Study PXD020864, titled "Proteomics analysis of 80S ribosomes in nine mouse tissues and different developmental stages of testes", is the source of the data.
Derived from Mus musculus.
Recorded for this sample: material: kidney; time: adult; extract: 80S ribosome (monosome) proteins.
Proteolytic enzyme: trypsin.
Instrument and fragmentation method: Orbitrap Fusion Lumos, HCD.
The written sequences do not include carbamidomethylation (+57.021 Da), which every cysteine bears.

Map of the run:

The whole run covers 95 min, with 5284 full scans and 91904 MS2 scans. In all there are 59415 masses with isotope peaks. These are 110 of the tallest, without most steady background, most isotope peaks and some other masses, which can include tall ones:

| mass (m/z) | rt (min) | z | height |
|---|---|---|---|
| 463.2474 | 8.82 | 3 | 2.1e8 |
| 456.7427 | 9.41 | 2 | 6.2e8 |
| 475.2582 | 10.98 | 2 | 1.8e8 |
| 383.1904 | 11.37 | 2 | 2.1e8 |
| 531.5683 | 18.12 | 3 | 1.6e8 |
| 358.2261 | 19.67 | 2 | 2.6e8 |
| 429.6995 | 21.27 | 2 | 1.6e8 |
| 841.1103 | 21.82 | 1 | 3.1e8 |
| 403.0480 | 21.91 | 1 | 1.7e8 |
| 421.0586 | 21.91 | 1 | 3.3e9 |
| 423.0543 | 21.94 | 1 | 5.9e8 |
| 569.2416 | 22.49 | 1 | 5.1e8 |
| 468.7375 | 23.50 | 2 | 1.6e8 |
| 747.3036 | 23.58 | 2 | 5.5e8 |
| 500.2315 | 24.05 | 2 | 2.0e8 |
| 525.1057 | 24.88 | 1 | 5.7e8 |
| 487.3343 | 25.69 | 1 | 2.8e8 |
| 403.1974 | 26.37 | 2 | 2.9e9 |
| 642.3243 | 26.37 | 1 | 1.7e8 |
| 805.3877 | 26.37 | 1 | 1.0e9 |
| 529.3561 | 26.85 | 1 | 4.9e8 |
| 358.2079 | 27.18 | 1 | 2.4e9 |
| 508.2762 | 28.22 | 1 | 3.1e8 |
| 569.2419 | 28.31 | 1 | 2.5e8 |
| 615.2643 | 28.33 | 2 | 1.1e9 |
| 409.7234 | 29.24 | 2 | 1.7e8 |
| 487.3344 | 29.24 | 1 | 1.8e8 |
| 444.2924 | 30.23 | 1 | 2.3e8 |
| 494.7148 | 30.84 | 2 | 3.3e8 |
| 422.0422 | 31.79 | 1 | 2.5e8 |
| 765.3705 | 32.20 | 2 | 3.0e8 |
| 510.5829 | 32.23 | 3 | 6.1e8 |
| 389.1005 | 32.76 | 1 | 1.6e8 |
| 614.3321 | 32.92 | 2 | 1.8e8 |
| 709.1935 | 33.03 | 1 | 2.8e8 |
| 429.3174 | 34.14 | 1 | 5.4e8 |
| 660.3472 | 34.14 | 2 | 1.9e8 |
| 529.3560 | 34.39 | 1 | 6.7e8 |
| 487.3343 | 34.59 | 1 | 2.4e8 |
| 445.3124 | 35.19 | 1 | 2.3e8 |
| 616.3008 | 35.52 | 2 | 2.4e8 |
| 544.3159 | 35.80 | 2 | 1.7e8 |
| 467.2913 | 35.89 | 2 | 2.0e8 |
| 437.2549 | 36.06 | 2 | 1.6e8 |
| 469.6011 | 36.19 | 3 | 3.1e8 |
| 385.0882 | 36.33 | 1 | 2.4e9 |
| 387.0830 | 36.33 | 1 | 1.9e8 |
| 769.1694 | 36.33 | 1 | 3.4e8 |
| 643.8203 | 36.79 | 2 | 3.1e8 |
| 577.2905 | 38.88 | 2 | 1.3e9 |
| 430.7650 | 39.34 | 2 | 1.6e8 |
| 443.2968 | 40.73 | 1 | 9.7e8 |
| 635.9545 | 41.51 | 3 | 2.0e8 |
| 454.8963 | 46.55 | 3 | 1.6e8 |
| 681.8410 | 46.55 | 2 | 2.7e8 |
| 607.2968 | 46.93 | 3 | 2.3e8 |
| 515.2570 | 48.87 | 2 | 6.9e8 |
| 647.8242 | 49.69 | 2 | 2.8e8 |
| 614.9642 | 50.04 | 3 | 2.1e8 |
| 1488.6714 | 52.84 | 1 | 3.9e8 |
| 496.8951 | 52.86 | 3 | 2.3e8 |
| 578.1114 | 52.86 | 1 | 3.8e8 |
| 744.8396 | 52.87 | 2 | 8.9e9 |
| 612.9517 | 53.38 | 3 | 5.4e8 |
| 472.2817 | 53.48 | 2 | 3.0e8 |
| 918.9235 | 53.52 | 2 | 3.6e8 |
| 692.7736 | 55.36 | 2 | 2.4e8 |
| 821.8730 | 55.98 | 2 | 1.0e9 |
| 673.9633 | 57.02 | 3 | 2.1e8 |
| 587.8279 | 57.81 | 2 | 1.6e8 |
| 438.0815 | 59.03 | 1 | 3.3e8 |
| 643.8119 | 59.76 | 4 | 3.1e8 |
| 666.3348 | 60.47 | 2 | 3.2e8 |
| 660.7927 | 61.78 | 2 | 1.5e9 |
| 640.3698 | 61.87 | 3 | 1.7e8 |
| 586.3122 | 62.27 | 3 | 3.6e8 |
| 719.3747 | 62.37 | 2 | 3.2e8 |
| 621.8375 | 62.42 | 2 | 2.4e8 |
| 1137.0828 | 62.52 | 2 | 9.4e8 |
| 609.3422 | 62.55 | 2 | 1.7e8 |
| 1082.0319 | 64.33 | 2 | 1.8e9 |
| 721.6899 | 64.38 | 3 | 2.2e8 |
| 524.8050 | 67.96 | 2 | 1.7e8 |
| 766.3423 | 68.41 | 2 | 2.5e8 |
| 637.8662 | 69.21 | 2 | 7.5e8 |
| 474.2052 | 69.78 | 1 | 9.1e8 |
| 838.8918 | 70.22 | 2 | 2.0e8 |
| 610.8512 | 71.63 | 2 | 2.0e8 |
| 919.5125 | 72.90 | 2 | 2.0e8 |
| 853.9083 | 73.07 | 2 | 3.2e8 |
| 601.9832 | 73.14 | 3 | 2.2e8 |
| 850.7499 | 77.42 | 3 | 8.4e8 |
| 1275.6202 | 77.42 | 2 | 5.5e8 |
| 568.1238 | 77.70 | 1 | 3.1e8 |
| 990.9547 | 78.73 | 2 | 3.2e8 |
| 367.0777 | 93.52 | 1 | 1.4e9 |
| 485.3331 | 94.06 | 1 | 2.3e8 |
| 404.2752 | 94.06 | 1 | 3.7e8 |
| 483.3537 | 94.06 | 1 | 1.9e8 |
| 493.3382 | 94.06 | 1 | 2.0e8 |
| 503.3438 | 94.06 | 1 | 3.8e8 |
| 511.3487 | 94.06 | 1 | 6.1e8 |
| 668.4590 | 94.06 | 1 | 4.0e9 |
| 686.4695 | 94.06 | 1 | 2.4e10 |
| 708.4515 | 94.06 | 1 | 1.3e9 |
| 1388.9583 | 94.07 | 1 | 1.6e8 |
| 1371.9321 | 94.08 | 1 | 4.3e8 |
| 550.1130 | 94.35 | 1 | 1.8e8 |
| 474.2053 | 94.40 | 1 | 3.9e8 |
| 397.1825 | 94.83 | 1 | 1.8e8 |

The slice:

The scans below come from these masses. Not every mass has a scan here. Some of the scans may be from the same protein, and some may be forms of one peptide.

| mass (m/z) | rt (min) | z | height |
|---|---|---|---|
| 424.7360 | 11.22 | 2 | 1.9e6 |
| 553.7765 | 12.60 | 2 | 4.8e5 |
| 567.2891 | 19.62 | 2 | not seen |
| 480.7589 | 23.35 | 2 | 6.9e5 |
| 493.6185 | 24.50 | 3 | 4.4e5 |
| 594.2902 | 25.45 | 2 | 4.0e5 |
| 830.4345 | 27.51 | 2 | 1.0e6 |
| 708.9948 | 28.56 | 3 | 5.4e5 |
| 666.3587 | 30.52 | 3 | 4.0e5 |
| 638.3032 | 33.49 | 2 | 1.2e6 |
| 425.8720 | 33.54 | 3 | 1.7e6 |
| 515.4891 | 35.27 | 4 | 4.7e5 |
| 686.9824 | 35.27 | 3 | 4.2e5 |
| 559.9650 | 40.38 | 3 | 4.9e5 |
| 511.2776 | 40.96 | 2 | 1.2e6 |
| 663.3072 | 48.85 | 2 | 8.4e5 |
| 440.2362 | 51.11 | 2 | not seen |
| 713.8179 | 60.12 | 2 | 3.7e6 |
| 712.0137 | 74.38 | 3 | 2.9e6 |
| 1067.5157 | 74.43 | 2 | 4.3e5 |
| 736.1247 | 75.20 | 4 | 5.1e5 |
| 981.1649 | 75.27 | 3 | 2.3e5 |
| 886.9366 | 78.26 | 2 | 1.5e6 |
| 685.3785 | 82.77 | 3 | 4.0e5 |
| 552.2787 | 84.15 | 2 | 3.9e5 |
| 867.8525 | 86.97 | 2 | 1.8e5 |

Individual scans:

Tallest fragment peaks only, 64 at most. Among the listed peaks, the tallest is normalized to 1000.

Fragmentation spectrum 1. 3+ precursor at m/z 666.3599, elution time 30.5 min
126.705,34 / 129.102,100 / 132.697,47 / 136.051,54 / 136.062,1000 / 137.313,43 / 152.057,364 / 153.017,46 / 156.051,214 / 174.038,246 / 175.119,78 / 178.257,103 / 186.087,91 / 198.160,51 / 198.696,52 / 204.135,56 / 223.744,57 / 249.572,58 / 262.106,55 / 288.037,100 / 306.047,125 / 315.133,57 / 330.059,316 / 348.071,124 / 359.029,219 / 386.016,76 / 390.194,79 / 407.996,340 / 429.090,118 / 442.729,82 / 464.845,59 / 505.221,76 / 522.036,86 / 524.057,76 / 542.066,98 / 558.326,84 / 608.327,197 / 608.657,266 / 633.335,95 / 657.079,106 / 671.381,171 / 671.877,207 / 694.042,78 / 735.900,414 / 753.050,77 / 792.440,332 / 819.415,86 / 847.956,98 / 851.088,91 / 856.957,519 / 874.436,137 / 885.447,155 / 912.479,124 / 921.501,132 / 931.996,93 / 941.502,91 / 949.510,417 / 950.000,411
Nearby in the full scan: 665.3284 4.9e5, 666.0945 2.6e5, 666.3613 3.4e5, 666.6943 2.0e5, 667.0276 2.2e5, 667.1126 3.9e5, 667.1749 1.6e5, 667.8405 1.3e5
Peak annotations: 204.135 [y2] | 390.194 [y4] | 505.221 [y5] | 819.415 [y8] | 671.381 [y13²⁺] | 735.900 [y14²⁺] | 792.440 [y15²⁺] | 856.957 [y16²⁺] | 949.510 [y18²⁺] | 633.335 [y18³⁺] | 847.956 [y16-H2O²⁺] | 912.479 [y17-NH3²⁺] | 129.102 [a2] | 671.877 [y13²⁺ iso1]
Possible sequences:
1. VGQEIEVRPGIVSKDGEGK (99%)
Protein: Eukaryotic translation initiation factor 2 subunit 3, Y-linked (Eif2s3y, Q9Z0N2)

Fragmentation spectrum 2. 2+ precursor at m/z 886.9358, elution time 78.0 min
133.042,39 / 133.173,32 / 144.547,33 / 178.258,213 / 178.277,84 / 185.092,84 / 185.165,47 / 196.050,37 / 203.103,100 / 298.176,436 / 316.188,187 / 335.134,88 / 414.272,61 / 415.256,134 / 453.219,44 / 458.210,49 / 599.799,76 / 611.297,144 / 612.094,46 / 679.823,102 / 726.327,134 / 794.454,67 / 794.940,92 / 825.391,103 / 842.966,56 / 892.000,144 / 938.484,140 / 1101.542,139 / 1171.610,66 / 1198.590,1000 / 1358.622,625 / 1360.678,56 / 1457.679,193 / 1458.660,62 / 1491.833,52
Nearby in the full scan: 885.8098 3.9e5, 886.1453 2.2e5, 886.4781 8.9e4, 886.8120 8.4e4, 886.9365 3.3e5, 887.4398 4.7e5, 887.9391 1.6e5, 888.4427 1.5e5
Peak annotations: 611.297 [y5] | 726.327 [y6] | 825.391 [y7] | 938.484 [y8] | 1101.542 [y9] | 1198.590 [y10] | 599.799 [y10²⁺] | 1358.622 [y11] | 679.823 [y11²⁺] | 1457.679 [y12] | 203.103 [b2] | 316.188 [b3] | 415.256 [b4] | 185.092 [b2-H2O] | 298.176 [b3-H2O] | 133.042 [C(cam) immonium]
Possible sequences:
1. TTLVCPYLVDTGMFR (99%)
Protein: Retinol dehydrogenase 10 (Rdh10, Q8VCH7)

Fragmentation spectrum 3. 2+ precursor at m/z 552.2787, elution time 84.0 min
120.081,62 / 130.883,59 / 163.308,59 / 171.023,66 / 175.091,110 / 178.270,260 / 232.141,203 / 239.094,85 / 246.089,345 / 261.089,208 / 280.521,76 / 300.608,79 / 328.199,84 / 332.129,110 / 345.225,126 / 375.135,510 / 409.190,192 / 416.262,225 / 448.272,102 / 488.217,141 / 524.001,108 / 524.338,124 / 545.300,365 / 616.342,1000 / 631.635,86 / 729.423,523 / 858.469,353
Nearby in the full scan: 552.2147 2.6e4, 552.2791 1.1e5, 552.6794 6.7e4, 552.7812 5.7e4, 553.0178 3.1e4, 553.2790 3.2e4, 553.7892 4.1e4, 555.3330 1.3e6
Peak annotations: 232.141 [y2] | 345.225 [y3] | 416.262 [y4] | 545.300 [y5] | 616.342 [y6] | 729.423 [y7] | 858.469 [y8] | 246.089 [b2] | 375.135 [b3] | 488.217 [b4] | 328.199 [y3-NH3] | 261.089 [int. ME]
Possible sequences:
1. [+43.0058]-AMEIAEALGR (90%)
Protein: UDP-glucuronosyltransferase 1A7 (Ugt1a7, Q6ZQM8) (or a close relative)

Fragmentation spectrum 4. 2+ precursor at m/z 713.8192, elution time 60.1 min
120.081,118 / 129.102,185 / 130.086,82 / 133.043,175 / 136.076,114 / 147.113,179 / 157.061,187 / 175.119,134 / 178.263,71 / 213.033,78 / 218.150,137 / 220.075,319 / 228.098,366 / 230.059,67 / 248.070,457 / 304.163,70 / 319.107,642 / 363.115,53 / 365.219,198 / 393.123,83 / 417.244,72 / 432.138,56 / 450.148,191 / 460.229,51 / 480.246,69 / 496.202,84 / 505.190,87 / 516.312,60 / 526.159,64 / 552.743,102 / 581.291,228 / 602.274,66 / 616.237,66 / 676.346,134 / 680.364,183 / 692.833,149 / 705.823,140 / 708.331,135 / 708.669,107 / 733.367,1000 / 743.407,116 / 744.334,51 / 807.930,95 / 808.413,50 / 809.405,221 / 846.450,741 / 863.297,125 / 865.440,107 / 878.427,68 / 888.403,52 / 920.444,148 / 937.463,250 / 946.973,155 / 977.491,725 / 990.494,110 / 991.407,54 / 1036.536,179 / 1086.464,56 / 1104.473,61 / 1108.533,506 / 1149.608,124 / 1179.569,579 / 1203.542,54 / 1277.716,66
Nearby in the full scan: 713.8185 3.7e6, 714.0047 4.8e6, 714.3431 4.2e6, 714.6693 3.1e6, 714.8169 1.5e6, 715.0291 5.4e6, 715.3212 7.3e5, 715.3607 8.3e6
Peak annotations: 175.119 [y1] | 304.163 [y2] | 417.244 [y3] | 516.312 [y4] | 676.346 [y5] | 733.367 [y6] | 846.450 [y7] | 977.491 [y8] | 1108.533 [y9] | 1179.569 [y10] | 248.070 [b2] | 319.107 [b3] | 450.148 [b4] | 480.246 [y8-H2O²⁺] | 230.059 [b2-H2O] | 432.138 [b4-H2O] | 220.075 [a2] | 363.115 [int. CAM] | 133.043 [C(cam) immonium]
Possible sequences:
1. SCAMMLGCVIER (99%)
Protein: Large ribosomal subunit protein mL39 (Mrpl39, Q9JKF7)

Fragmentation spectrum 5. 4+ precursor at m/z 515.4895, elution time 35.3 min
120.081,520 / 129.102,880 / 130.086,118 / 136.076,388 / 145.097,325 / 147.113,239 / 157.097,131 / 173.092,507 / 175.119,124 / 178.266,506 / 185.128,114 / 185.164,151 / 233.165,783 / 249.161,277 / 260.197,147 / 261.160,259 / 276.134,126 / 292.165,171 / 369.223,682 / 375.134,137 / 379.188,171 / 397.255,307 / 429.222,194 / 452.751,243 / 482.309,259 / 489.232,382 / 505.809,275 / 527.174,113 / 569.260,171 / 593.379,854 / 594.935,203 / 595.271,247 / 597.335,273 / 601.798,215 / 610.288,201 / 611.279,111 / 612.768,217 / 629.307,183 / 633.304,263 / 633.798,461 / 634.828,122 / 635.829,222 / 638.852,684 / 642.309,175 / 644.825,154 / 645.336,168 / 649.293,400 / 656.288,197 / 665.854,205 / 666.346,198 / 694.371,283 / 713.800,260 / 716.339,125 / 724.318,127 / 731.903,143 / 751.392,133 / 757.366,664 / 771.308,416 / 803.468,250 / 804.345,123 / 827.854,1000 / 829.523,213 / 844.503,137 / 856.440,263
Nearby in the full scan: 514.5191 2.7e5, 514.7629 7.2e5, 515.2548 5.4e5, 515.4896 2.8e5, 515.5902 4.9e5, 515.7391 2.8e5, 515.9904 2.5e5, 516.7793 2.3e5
Peak annotations: 175.119 [y1] | 724.318 [y5] | 489.232 [y7²⁺] | 569.260 [y8²⁺] | 612.768 [y9²⁺] | 656.288 [y10²⁺] | 713.800 [y11²⁺] | 771.308 [y12²⁺] | 827.854 [y13²⁺] | 594.935 [y14³⁺] | 649.293 [y15³⁺] | 249.161 [a2] | 136.076 [Y immonium] | 595.271 [y14³⁺ iso1]
Possible sequences:
1. IYKLDDSSCPRPECYR (99%)
Protein: Eukaryotic translation initiation factor 2 subunit 3, Y-linked (Eif2s3y, Q9Z0N2)
Probable second peptide in the scan: TAVCDIPPR, 2+, precursor 514.76. Ions: 173.092 [b2] | 369.223 [y3] | 482.309 [y4] | 597.335 [y5] | 757.366 [y6] | 856.440 [y7]

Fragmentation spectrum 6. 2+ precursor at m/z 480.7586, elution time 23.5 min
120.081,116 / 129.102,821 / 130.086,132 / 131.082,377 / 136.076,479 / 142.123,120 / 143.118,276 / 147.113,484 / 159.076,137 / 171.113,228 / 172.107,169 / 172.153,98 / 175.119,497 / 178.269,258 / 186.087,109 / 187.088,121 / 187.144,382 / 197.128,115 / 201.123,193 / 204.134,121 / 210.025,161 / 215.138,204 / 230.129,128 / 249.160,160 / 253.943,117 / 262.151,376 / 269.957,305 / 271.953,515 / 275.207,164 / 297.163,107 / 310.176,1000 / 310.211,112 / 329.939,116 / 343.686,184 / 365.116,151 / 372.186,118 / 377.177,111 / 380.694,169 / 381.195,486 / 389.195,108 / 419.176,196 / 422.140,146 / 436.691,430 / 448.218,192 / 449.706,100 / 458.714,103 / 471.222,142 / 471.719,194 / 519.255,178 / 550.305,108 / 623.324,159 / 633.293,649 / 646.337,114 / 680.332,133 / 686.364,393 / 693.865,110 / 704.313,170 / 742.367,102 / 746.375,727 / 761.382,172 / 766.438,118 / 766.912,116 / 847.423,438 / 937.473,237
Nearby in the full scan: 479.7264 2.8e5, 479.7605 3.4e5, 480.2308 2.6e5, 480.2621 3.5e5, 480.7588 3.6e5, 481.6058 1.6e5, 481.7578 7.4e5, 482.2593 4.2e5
Peak annotations: 175.119 [y1] | 262.151 [y2] | 377.177 [y3] | 448.218 [y4] | 519.255 [y5] | 633.293 [y6] | 746.375 [y7] | 847.423 [y8] | 215.138 [b2] | 197.128 [b2-H2O] | 310.211 [b3-H2O] | 187.144 [a2]
Possible sequences:
1. ITLNAADSR (99%)
Protein: Leucine-rich repeat-containing protein 19 (Lrrc19, Q8BZT5)

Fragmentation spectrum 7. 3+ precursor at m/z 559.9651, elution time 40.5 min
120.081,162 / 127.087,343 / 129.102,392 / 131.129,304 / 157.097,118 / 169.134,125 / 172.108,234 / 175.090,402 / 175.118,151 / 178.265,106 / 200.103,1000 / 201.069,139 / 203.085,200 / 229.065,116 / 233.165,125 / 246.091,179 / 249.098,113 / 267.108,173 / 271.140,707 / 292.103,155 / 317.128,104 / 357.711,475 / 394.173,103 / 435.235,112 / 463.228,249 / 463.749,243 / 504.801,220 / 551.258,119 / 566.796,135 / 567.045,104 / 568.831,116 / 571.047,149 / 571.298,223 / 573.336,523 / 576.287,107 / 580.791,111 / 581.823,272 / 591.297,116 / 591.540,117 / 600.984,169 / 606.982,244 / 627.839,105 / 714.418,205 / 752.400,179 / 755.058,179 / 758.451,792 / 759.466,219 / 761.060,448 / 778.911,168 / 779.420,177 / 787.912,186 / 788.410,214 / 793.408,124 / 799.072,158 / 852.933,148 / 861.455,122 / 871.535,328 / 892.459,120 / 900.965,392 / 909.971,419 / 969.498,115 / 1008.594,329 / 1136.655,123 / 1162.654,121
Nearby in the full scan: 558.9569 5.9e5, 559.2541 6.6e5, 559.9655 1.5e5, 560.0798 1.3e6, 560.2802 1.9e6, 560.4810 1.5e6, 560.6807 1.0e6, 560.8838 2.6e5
Peak annotations: 714.418 [y6] | 357.711 [y6²⁺] | 463.749 [y8²⁺] | 752.400 [b6] | 129.102 [y1-H2O] | 233.165 [a2] | 120.081 [F immonium]
Possible sequences:
1. FLTFKDPDPKEVNK (60%)
Protein: Large ribosomal subunit protein mL39 (Mrpl39, Q9JKF7), if the peptide is right

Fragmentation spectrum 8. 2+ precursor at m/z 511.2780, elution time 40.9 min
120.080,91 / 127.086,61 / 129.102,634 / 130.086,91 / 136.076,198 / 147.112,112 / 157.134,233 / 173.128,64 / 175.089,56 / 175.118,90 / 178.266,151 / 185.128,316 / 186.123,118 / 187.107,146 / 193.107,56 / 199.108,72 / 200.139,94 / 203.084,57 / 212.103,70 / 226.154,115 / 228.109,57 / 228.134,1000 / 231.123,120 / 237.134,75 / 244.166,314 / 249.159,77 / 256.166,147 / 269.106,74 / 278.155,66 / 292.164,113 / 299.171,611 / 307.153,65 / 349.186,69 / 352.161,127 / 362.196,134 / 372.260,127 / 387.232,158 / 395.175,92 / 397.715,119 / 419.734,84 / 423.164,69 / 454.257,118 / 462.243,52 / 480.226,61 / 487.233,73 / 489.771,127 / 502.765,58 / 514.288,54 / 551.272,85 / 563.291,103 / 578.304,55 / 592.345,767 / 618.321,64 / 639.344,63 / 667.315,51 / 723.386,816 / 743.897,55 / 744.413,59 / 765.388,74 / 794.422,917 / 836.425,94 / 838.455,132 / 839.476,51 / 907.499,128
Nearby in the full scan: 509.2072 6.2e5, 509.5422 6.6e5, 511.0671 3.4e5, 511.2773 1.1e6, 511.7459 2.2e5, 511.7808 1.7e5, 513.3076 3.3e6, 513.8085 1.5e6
Peak annotations: 147.112 [y1] | 244.166 [y2] | 372.260 [y3] | 592.345 [y5] | 723.386 [y6] | 362.196 [y6²⁺] | 794.422 [y7] | 397.715 [y7²⁺] | 907.499 [y8] | 454.257 [y8²⁺] | 228.134 [b2] | 299.171 [b3] | 487.233 [b5] | 129.102 [y1-H2O] | 130.086 [y1-NH3] | 226.154 [y2-H2O] | 200.139 [a2] | 502.765 [p-NH3²⁺] | 157.134 [int. LA-CO] | 175.089 [int. AM-CO] | 185.128 [int. LA] | 203.084 [int. AM] | 292.164 [int. YK] | 349.186 [int. GYK] | 480.226 [int. MGYK] | 136.076 [Y immonium]
Possible sequences:
1. [+43.0058]-ALAMGYKPK (90%)
Protein: Trifunctional enzyme subunit beta, mitochondrial (Hadhb, Q99JY0)

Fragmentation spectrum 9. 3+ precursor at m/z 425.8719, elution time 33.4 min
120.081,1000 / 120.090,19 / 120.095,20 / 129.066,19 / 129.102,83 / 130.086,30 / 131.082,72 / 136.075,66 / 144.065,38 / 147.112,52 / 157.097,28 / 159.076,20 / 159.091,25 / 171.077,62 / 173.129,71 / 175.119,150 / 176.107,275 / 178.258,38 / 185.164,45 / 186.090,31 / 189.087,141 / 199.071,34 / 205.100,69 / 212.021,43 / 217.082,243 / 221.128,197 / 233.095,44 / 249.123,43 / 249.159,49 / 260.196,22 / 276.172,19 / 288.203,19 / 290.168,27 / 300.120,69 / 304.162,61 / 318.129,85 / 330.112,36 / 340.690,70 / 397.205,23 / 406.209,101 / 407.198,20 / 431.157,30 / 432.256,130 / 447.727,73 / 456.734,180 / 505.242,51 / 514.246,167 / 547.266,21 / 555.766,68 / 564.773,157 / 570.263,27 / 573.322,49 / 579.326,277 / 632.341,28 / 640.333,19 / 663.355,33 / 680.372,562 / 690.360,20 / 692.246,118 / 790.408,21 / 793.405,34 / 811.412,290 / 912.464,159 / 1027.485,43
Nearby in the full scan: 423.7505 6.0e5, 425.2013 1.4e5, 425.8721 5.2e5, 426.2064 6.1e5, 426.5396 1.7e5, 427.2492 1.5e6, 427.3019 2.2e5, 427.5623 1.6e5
Peak annotations: 175.119 [y1] | 304.162 [y2] | 432.256 [y3] | 579.326 [y4] | 290.168 [y4²⁺] | 680.372 [y5] | 340.690 [y5²⁺] | 811.412 [y6] | 406.209 [y6²⁺] | 912.464 [y7] | 456.734 [y7²⁺] | 1027.485 [y8] | 514.246 [y8²⁺] | 564.773 [y9²⁺] | 249.123 [b2] | 793.405 [y6-H2O] | 397.205 [y6-H2O²⁺] | 447.727 [y7-H2O²⁺] | 505.242 [y8-H2O²⁺] | 555.766 [y9-H2O²⁺] | 221.128 [a2] | 189.087 [int. TD-CO] | 199.071 [int. TD-H2O] | 205.100 [int. TM-CO] | 217.082 [int. TD] | 233.095 [int. TM] | 276.172 [int. FK] | 300.120 [int. TDT-H2O] | 318.129 [int. TDT] | 120.081 [F immonium]
Possible sequences:
1. FTDTMTFKER (99%)
Protein: UDP-glucuronosyltransferase 1A7 (Ugt1a7, Q6ZQM8)

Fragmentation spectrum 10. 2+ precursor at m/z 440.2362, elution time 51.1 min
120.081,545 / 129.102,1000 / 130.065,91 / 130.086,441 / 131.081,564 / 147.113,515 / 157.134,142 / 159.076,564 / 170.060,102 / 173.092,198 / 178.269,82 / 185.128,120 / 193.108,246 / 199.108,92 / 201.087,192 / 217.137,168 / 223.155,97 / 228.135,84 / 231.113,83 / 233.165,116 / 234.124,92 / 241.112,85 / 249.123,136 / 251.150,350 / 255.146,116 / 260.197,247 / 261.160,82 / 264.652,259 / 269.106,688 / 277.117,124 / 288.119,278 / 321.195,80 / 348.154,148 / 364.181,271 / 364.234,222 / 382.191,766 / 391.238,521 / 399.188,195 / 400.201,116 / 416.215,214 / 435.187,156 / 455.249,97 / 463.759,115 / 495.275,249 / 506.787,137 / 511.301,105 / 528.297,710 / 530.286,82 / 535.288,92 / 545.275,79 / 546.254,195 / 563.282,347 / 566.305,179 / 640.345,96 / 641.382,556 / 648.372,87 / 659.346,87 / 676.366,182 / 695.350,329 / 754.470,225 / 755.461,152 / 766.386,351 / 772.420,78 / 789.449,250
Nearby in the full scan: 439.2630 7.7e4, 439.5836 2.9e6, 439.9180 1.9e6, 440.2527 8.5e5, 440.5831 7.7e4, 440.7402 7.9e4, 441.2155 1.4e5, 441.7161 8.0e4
Peak annotations: 566.305 [y4] | 695.350 [y5] | 766.386 [y6] | 185.128 [b2] | 255.146 [y2-NH3] | 157.134 [a2] | 120.081 [F immonium]
Possible sequences:
1. IAEFFPR (90%)
Protein: ER membrane protein complex subunit 9 (Emc9, Q9DB76)

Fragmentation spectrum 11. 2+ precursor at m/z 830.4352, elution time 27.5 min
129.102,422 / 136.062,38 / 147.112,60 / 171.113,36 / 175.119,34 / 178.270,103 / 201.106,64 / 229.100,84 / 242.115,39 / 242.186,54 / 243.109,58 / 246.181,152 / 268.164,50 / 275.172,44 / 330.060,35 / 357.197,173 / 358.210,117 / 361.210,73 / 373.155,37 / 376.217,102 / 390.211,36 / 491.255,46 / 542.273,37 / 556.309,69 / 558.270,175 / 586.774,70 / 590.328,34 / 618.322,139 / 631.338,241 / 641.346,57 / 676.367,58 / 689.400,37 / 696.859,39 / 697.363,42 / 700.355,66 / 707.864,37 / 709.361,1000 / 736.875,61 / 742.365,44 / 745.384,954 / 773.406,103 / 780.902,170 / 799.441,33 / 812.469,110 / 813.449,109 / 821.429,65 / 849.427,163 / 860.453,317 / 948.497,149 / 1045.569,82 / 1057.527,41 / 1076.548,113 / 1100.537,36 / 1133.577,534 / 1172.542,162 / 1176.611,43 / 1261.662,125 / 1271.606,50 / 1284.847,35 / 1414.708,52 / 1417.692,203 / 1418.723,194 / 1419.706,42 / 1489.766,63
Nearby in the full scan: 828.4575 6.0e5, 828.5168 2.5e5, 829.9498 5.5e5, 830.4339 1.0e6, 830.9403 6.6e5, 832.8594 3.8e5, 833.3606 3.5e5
Peak annotations: 175.119 [y1] | 390.211 [y4] | 491.255 [y5] | 590.328 [y6] | 689.400 [y7] | 849.427 [y8] | 948.497 [y9] | 1076.548 [y10] | 1133.577 [y11] | 1261.662 [y12] | 631.338 [y12²⁺] | 696.859 [y13²⁺] | 1489.766 [y14] | 745.384 [y14²⁺] | 780.902 [y15²⁺] | 171.113 [b2] | 268.164 [b3] | 736.875 [y14-NH3²⁺] | 821.429 [p-H2O²⁺] | 357.197 [int. PMK] | 542.273 [int. PMKGQ] | 641.346 [int. PMKGQV] | 697.363 [y13²⁺ iso1]
Possible sequences:
1. VAPMKGQVCVVTGASR (99%)
Protein: Dehydrogenase/reductase SDR family member 1 (Dhrs1, Q99L04)

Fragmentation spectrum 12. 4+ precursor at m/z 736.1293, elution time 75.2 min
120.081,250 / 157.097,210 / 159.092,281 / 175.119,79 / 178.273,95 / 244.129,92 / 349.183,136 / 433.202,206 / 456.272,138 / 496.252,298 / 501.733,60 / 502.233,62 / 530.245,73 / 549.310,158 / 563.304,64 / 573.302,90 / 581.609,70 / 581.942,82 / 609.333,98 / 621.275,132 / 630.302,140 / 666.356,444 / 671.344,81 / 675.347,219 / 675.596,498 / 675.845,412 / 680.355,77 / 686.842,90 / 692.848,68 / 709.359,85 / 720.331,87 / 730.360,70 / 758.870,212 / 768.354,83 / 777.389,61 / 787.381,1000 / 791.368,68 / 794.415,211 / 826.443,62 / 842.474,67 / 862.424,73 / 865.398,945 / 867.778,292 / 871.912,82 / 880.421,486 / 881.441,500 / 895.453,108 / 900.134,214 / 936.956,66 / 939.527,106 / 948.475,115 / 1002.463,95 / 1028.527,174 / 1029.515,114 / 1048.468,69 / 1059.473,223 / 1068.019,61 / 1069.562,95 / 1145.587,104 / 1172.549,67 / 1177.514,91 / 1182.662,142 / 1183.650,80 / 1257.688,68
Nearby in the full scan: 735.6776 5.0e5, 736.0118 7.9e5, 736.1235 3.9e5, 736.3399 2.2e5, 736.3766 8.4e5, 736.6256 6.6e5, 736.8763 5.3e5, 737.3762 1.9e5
Peak annotations: 175.119 [y1] | 621.275 [y6] | 768.354 [y7] | 865.398 [y8] | 433.202 [y8²⁺] | 1002.463 [y9] | 501.733 [y9²⁺] | 1059.473 [y10] | 530.245 [y10²⁺] | 1172.549 [y11] | 630.302 [y12²⁺] | 686.842 [y13²⁺] | 730.360 [y14²⁺] | 758.870 [y15²⁺] | 787.381 [y16²⁺] | 880.421 [y17²⁺] | 936.956 [y18²⁺] | 867.778 [y24³⁺] | 900.134 [y25³⁺] | 675.347 [y25⁴⁺] | 157.097 [b2] | 244.129 [b3] | 680.355 [b7] | 1069.562 [b10] | 1182.662 [b11] | 871.912 [y17-NH3²⁺] | 120.081 [F immonium] | 159.092 [W immonium] | 502.233 [y9²⁺ iso1] | 675.596 [y25⁴⁺ iso1] | 675.845 [y25⁴⁺ iso2]
Possible sequences:
1. VGSPPLEKFNIWGGSLSLGHPFGATGCR (90%)
Protein: Trifunctional enzyme subunit beta, mitochondrial (Hadhb, Q99JY0)

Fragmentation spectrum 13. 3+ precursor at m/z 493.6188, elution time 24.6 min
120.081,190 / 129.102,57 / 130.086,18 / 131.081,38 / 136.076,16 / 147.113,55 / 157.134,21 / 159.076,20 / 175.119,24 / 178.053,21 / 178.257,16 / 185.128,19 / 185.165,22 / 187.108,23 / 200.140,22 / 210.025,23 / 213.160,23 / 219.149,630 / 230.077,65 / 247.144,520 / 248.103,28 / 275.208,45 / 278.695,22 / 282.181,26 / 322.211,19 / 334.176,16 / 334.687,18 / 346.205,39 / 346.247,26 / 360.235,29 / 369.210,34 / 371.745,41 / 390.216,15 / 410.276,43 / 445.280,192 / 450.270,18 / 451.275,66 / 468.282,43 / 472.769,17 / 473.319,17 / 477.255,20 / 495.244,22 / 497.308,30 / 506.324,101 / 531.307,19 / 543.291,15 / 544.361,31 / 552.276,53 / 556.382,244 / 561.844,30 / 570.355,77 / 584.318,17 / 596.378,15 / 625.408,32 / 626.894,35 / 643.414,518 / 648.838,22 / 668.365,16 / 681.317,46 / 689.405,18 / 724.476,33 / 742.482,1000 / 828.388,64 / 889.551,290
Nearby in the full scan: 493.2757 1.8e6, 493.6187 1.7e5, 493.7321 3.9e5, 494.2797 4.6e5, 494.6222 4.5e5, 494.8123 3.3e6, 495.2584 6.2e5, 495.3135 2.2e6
Peak annotations: 175.119 [y1] | 360.235 [y3] | 473.319 [y4] | 544.361 [y5] | 584.318 [y11²⁺] | 213.160 [b2] | 185.165 [a2]
Possible sequences:
1. VLVHTDAAQALGKR (90%)
Protein: Selenocysteine lyase (Scly, Q9JLI6)

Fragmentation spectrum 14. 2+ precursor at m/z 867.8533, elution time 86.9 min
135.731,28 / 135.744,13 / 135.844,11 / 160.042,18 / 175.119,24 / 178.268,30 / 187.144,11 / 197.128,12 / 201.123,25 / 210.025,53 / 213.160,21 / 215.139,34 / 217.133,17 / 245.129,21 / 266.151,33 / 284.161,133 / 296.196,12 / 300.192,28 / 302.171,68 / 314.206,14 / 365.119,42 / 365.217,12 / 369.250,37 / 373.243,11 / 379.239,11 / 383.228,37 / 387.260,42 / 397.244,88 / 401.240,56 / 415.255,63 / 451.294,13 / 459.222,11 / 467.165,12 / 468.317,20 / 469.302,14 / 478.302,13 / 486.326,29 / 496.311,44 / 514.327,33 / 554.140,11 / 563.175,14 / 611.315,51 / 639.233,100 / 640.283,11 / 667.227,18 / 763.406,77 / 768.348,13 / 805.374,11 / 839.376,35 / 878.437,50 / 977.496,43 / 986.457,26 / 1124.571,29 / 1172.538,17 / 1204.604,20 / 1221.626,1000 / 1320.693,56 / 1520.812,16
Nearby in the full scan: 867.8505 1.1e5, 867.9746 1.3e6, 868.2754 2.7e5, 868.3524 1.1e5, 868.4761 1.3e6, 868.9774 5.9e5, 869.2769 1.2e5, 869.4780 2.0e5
Peak annotations: 175.119 [y1] | 640.283 [y5] | 768.348 [y6] | 839.376 [y7] | 986.457 [y8] | 1172.538 [y9] | 563.175 [b5]
Possible sequences:
1. [+43.0058]-AMDSDWFAQNYMGR (40%)
Protein: Trifunctional enzyme subunit beta, mitochondrial (Hadhb, Q99JY0), if the peptide is right

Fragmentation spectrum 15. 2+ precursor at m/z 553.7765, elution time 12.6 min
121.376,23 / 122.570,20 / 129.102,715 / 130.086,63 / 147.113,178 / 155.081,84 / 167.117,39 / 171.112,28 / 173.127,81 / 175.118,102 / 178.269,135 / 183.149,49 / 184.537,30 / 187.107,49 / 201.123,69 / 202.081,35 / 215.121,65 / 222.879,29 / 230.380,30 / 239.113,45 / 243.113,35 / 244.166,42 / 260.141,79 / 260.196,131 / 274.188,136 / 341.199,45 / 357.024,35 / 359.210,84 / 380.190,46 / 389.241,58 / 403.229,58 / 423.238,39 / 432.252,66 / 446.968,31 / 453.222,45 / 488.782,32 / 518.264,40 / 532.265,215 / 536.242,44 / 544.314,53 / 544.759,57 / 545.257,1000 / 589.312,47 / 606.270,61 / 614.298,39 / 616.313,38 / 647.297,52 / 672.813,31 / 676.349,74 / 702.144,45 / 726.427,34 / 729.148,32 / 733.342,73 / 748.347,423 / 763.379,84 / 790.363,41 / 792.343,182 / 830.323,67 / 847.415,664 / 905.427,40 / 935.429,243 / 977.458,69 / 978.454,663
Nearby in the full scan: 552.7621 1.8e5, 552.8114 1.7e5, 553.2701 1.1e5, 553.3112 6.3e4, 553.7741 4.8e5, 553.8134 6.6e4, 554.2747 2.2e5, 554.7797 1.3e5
Peak annotations: 175.118 [y1] | 274.188 [y2] | 403.229 [y3] | 647.297 [y5] | 748.347 [y6] | 847.415 [y7] | 978.454 [y8] | 260.141 [b2] | 359.210 [b3] | 243.113 [b2-NH3] | 341.199 [b3-H2O] | 173.127 [int. VT-CO] | 201.123 [int. VT]
Possible sequences:
1. KMVTEDEVR (99%)
Protein: Large ribosomal subunit protein mL39 (Mrpl39, Q9JKF7)

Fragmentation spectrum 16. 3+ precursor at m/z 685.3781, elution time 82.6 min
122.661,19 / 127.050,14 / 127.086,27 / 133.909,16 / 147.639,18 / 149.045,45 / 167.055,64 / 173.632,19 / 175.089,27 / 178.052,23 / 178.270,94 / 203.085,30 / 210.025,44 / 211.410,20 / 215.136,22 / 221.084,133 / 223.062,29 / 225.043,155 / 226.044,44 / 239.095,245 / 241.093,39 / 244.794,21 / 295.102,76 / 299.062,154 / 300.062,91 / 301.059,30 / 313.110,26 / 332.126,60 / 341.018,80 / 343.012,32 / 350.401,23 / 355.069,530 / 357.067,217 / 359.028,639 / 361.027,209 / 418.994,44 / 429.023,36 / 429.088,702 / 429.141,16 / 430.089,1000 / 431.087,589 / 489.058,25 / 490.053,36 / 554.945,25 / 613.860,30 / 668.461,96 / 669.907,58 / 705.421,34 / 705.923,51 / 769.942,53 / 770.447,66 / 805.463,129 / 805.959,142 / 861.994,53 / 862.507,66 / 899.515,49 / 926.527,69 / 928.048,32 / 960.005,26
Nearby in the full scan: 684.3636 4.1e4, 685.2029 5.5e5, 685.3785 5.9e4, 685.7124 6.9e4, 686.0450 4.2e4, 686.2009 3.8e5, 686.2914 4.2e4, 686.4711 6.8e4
Peak annotations: 899.515 [y7] | 669.907 [y11²⁺] | 705.421 [y12²⁺] | 769.942 [y13²⁺] | 805.463 [y14²⁺] | 861.994 [y15²⁺] | 926.527 [y16²⁺] | 203.085 [b2] | 332.126 [b3] | 175.089 [a2] | 705.923 [y12²⁺ iso1] | 770.447 [y13²⁺ iso1] | 805.959 [y14²⁺ iso1]
Possible sequences:
1. AMEIAEALGRIPQTVLWR (90%)
Protein: UDP-glucuronosyltransferase 1A7 (Ugt1a7, Q6ZQM8) (or a close relative)

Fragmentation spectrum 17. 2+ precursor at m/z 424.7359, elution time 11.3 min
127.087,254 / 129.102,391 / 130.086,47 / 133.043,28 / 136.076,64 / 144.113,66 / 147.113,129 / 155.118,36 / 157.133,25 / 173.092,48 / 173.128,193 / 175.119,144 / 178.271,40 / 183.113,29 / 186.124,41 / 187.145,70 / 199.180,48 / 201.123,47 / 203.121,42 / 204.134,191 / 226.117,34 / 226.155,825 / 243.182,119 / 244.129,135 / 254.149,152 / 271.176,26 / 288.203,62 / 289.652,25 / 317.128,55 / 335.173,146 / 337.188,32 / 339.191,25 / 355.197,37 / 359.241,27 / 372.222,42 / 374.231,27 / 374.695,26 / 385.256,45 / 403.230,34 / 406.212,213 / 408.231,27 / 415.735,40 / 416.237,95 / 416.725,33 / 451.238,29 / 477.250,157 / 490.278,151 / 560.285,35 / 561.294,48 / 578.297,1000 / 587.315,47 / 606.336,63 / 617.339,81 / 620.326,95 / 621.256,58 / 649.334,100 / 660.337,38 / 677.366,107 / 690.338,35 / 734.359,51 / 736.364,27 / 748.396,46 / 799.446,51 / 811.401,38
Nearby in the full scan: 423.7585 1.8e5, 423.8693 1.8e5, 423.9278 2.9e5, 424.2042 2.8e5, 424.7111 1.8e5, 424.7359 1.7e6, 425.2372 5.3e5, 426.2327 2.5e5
Peak annotations: no ion series assigned
Possible sequences: none found

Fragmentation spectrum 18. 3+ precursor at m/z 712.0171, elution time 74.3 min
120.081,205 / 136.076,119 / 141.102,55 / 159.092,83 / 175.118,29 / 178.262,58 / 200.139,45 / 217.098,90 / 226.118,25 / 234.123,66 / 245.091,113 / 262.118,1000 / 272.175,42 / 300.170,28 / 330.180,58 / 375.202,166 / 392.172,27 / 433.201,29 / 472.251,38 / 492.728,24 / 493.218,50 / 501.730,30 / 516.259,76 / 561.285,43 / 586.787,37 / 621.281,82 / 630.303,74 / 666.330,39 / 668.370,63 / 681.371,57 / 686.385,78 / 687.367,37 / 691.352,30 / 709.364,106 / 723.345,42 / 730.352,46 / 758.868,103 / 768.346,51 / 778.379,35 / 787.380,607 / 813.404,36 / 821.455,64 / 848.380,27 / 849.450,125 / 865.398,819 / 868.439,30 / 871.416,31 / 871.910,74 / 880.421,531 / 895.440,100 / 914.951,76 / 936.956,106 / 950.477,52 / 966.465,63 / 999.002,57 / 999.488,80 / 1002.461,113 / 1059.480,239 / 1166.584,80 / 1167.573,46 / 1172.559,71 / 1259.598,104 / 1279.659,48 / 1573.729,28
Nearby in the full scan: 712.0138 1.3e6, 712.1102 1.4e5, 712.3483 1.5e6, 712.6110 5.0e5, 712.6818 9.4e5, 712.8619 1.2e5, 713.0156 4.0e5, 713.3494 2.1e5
Against scan 12, this peptide measures about 807.46 Da lighter. The peaks in common include that scan's y10, y11, y12²⁺, y14²⁺, y15²⁺, y16²⁺, y17²⁺ and y18²⁺. Moved by the same mass: scan 12's b11 to 375.202 (b3 here).
Peak annotations: 175.118 [y1] | 392.172 [y3] | 493.218 [y4] | 621.281 [y6] | 768.346 [y7] | 865.398 [y8] | 433.201 [y8²⁺] | 1002.461 [y9] | 501.730 [y9²⁺] | 1059.480 [y10] | 1172.559 [y11] | 586.787 [y11²⁺] | 1259.598 [y12] | 630.303 [y12²⁺] | 730.352 [y14²⁺] | 758.868 [y15²⁺] | 1573.729 [y16] | 787.380 [y16²⁺] | 880.421 [y17²⁺] | 936.956 [y18²⁺] | 262.118 [b2] | 375.202 [b3] | 561.285 [b4] | 848.380 [y8-NH3] | 492.728 [y9-H2O²⁺] | 778.379 [y16-H2O²⁺] | 871.416 [y17-H2O²⁺] | 871.910 [y17-NH3²⁺] | 245.091 [b2-NH3] | 234.123 [a2] | 272.175 [int. IW-CO] | 300.170 [int. IW] | 120.081 [F immonium] | 159.092 [W immonium]
Possible sequences:
1. FNIWGGSLSLGHPFGATGCR (90%)
Protein: Trifunctional enzyme subunit beta, mitochondrial (Hadhb, Q99JY0)

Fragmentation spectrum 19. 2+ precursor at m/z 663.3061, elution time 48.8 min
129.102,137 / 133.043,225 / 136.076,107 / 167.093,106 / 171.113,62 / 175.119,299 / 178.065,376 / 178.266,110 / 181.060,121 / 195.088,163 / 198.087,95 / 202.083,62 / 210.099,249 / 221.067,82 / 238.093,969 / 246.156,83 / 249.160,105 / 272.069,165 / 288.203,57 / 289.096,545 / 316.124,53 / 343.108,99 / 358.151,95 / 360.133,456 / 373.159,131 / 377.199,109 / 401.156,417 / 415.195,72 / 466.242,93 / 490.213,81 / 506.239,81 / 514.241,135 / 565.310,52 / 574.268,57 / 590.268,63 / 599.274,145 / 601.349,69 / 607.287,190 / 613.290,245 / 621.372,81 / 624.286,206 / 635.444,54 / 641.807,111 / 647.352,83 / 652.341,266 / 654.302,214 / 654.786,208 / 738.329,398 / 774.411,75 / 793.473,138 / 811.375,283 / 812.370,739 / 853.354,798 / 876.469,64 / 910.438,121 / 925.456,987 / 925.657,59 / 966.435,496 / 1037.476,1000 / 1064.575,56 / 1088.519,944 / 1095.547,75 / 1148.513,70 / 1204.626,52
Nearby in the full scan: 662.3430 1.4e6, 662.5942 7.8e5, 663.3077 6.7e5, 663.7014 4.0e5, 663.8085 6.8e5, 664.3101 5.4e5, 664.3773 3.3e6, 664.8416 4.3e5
Peak annotations: 175.119 [y1] | 246.156 [y2] | 466.242 [y4] | 565.310 [y5] | 652.341 [y6] | 812.370 [y7] | 925.456 [y8] | 1088.519 [y9] | 613.290 [y10²⁺] | 238.093 [b2] | 401.156 [b3] | 514.241 [b4] | 210.099 [a2] | 373.159 [a3] | 654.302 [p-H2O²⁺] | 133.043 [C(cam) immonium] | 136.076 [Y immonium]
Possible sequences:
1. [+43.0058]-GHYLCSVYGAR (85%)
Protein: Dehydrogenase/reductase SDR family member 1 (Dhrs1, Q99L04)

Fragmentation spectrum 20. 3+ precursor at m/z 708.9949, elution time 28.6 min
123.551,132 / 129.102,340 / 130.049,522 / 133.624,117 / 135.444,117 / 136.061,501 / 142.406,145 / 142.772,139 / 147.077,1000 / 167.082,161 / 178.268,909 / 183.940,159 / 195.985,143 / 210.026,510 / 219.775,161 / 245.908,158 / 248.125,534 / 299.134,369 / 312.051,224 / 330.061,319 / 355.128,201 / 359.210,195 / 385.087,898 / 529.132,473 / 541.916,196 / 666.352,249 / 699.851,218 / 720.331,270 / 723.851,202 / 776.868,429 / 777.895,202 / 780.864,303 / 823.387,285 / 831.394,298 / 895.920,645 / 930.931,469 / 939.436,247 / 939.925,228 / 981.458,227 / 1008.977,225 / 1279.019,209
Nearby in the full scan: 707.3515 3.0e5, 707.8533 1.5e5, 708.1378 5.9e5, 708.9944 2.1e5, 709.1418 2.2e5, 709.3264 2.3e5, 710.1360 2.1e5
Peak annotations: 147.077 [y1] | 248.125 [y2] | 359.210 [b3] | 723.851 [b12²⁺] | 780.864 [b13²⁺] | 831.394 [b14²⁺] | 895.920 [b15²⁺] | 939.436 [b16²⁺] | 130.049 [y1-NH3] | 930.931 [b16-NH3²⁺] | 981.458 [b17-NH3²⁺]
Possible sequences:
1. KMVTEDEVRQTENTESTQ (90%)
Protein: Large ribosomal subunit protein mL39 (Mrpl39, Q9JKF7)

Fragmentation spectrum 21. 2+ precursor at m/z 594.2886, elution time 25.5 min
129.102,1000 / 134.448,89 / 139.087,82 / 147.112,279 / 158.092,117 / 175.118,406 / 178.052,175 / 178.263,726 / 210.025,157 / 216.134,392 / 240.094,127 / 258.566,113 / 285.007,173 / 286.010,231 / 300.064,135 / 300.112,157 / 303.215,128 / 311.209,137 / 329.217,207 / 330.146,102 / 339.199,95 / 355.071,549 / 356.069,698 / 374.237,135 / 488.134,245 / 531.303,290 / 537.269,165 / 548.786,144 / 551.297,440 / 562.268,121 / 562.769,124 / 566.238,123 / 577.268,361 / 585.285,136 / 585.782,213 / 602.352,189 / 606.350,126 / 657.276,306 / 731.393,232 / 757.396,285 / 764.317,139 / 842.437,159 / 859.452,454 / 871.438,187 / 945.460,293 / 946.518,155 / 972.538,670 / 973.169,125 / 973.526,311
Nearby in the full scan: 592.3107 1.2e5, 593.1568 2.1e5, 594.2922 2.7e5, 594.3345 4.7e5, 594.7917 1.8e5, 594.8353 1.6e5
Peak annotations: 175.118 [y1] | 531.303 [y4] | 757.396 [y6] | 871.438 [y7] | 657.276 [b5] | 158.092 [y1-NH3] | 300.112 [b2-NH3] | 585.285 [p-H2O²⁺]
Possible sequences:
1. CRNPEWGLR (98%)
Protein: Methyltransferase-like 26 (Mettl26, Q9DCS2)
Probable second peptide in the scan: SKLQEVEGAVK, 2+, precursor 594.33. Ions: 147.112 [y1] | 216.134 [b2] | 329.217 [b3] | 374.237 [y4] | 602.352 [y6] | 731.393 [y7] | 859.452 [y8] | 972.538 [y9]

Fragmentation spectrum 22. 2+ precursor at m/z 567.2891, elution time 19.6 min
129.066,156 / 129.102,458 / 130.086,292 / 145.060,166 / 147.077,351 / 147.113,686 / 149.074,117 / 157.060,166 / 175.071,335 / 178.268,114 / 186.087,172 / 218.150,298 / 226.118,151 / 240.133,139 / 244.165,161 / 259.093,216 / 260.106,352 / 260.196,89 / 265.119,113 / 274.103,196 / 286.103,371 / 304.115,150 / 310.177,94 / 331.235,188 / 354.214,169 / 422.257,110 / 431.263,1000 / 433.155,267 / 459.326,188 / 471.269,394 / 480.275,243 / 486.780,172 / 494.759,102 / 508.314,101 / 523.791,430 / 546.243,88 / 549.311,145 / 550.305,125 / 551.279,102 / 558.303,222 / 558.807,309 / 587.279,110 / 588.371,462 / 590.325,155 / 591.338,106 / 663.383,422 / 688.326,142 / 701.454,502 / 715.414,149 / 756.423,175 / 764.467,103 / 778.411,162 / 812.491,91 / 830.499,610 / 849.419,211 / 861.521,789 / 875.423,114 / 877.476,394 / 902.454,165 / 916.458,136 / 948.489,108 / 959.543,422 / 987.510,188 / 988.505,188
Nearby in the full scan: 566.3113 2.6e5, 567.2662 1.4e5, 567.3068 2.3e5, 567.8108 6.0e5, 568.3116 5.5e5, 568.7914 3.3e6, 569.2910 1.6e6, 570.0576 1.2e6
Relative to scan 11, this peptide measures about 526.29 Da lighter. Shared peaks include scan 11's y6, y8 and y9.
Peak annotations: 590.325 [y6] | 849.419 [y8] | 948.489 [y9] | 186.087 [b2]
Possible sequences:
1. GQVCVVTGASR (90%)
Protein: Dehydrogenase/reductase SDR family member 1 (Dhrs1, Q99L04)
Probable second peptide in the scan: SGEPQKFTLK, 2+, precursor 567.81. Ions: 145.060 [b2] | 147.113 [y1] | 260.196 [y2] | 274.103 [b3] | 508.314 [y4] | 764.467 [y6] | 861.521 [y7] | 875.423 [b8] | 988.505 [b9]

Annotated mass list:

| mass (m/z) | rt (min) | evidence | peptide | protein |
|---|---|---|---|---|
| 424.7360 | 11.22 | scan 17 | unassigned | - |
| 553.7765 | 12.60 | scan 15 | KMVTEDEVR | Mrpl39 |
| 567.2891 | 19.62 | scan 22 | GQVCVVTGASR | Dhrs1 |
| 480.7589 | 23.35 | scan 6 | ITLNAADSR | Lrrc19 |
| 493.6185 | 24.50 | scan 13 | VLVHTDAAQALGKR | Scly |
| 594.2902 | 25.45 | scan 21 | CRNPEWGLR | Mettl26 |
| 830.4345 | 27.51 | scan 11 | VAPMKGQVCVVTGASR | Dhrs1 |
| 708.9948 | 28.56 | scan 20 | KMVTEDEVRQTENTESTQ | Mrpl39 |
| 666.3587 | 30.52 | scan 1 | VGQEIEVRPGIVSKDGEGK | Eif2s3y |
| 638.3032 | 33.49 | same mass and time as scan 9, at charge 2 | FTDTMTFKER | Ugt1a7 |
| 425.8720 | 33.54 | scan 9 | FTDTMTFKER | Ugt1a7 |
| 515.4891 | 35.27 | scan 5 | IYKLDDSSCPRPECYR | Eif2s3y |
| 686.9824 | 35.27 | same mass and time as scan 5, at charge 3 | IYKLDDSSCPRPECYR | Eif2s3y |
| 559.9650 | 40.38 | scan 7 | FLTFKDPDPKEVNK (uncertain) | Mrpl39, if the peptide is right |
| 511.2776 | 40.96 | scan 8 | [+43.0058]-ALAMGYKPK | Hadhb |
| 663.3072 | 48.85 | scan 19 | [+43.0058]-GHYLCSVYGAR | Dhrs1 |
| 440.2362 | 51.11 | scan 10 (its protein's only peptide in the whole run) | IAEFFPR | Emc9 (rests on one peptide) |
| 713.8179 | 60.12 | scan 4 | SCAMMLGCVIER | Mrpl39 |
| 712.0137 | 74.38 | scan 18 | FNIWGGSLSLGHPFGATGCR | Hadhb |
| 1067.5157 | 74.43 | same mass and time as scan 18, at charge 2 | FNIWGGSLSLGHPFGATGCR | Hadhb |
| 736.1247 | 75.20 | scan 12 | VGSPPLEKFNIWGGSLSLGHPFGATGCR | Hadhb |
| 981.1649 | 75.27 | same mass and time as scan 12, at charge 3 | VGSPPLEKFNIWGGSLSLGHPFGATGCR | Hadhb |
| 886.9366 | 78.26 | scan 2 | TTLVCPYLVDTGMFR | Rdh10 |
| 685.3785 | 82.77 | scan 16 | AMEIAEALGRIPQTVLWR | Ugt1a7 (or a close relative) |
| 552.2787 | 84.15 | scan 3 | [+43.0058]-AMEIAEALGR | Ugt1a7 (or a close relative) |
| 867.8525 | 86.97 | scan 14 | [+43.0058]-AMDSDWFAQNYMGR (only a guess) | Hadhb, if the peptide is right |

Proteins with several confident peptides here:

- Scans 1 and 5: 2 peptides of Eukaryotic translation initiation factor 2 subunit 3, Y-linked (Eif2s3y, Q9Z0N2). These scans cover residues 88-103 and 290-308 of its 472 residues.
- Scans 3, 9 and 16: 3 peptides of UDP-glucuronosyltransferase 1A7 (Ugt1a7, Q6ZQM8). These scans cover residues 198-207 and 317-334 of its 531 residues. 2 of the peptides could also come from a close relative.
- Scans 4, 15 and 20: 3 peptides of Large ribosomal subunit protein mL39 (Mrpl39, Q9JKF7). These scans cover residues 142-153 and 319-336 of its 336 residues. Scan 7 may belong here too.
- Scans 8, 12 and 18: 3 peptides of Trifunctional enzyme subunit beta, mitochondrial (Hadhb, Q99JY0). These scans cover residues 327-335 and 410-437 of its 475 residues. Scan 14 may belong here too.
- Scans 11, 19 and 22: 3 peptides of Dehydrogenase/reductase SDR family member 1 (Dhrs1, Q99L04). These scans cover residues 2-17 and 126-136 of its 313 residues.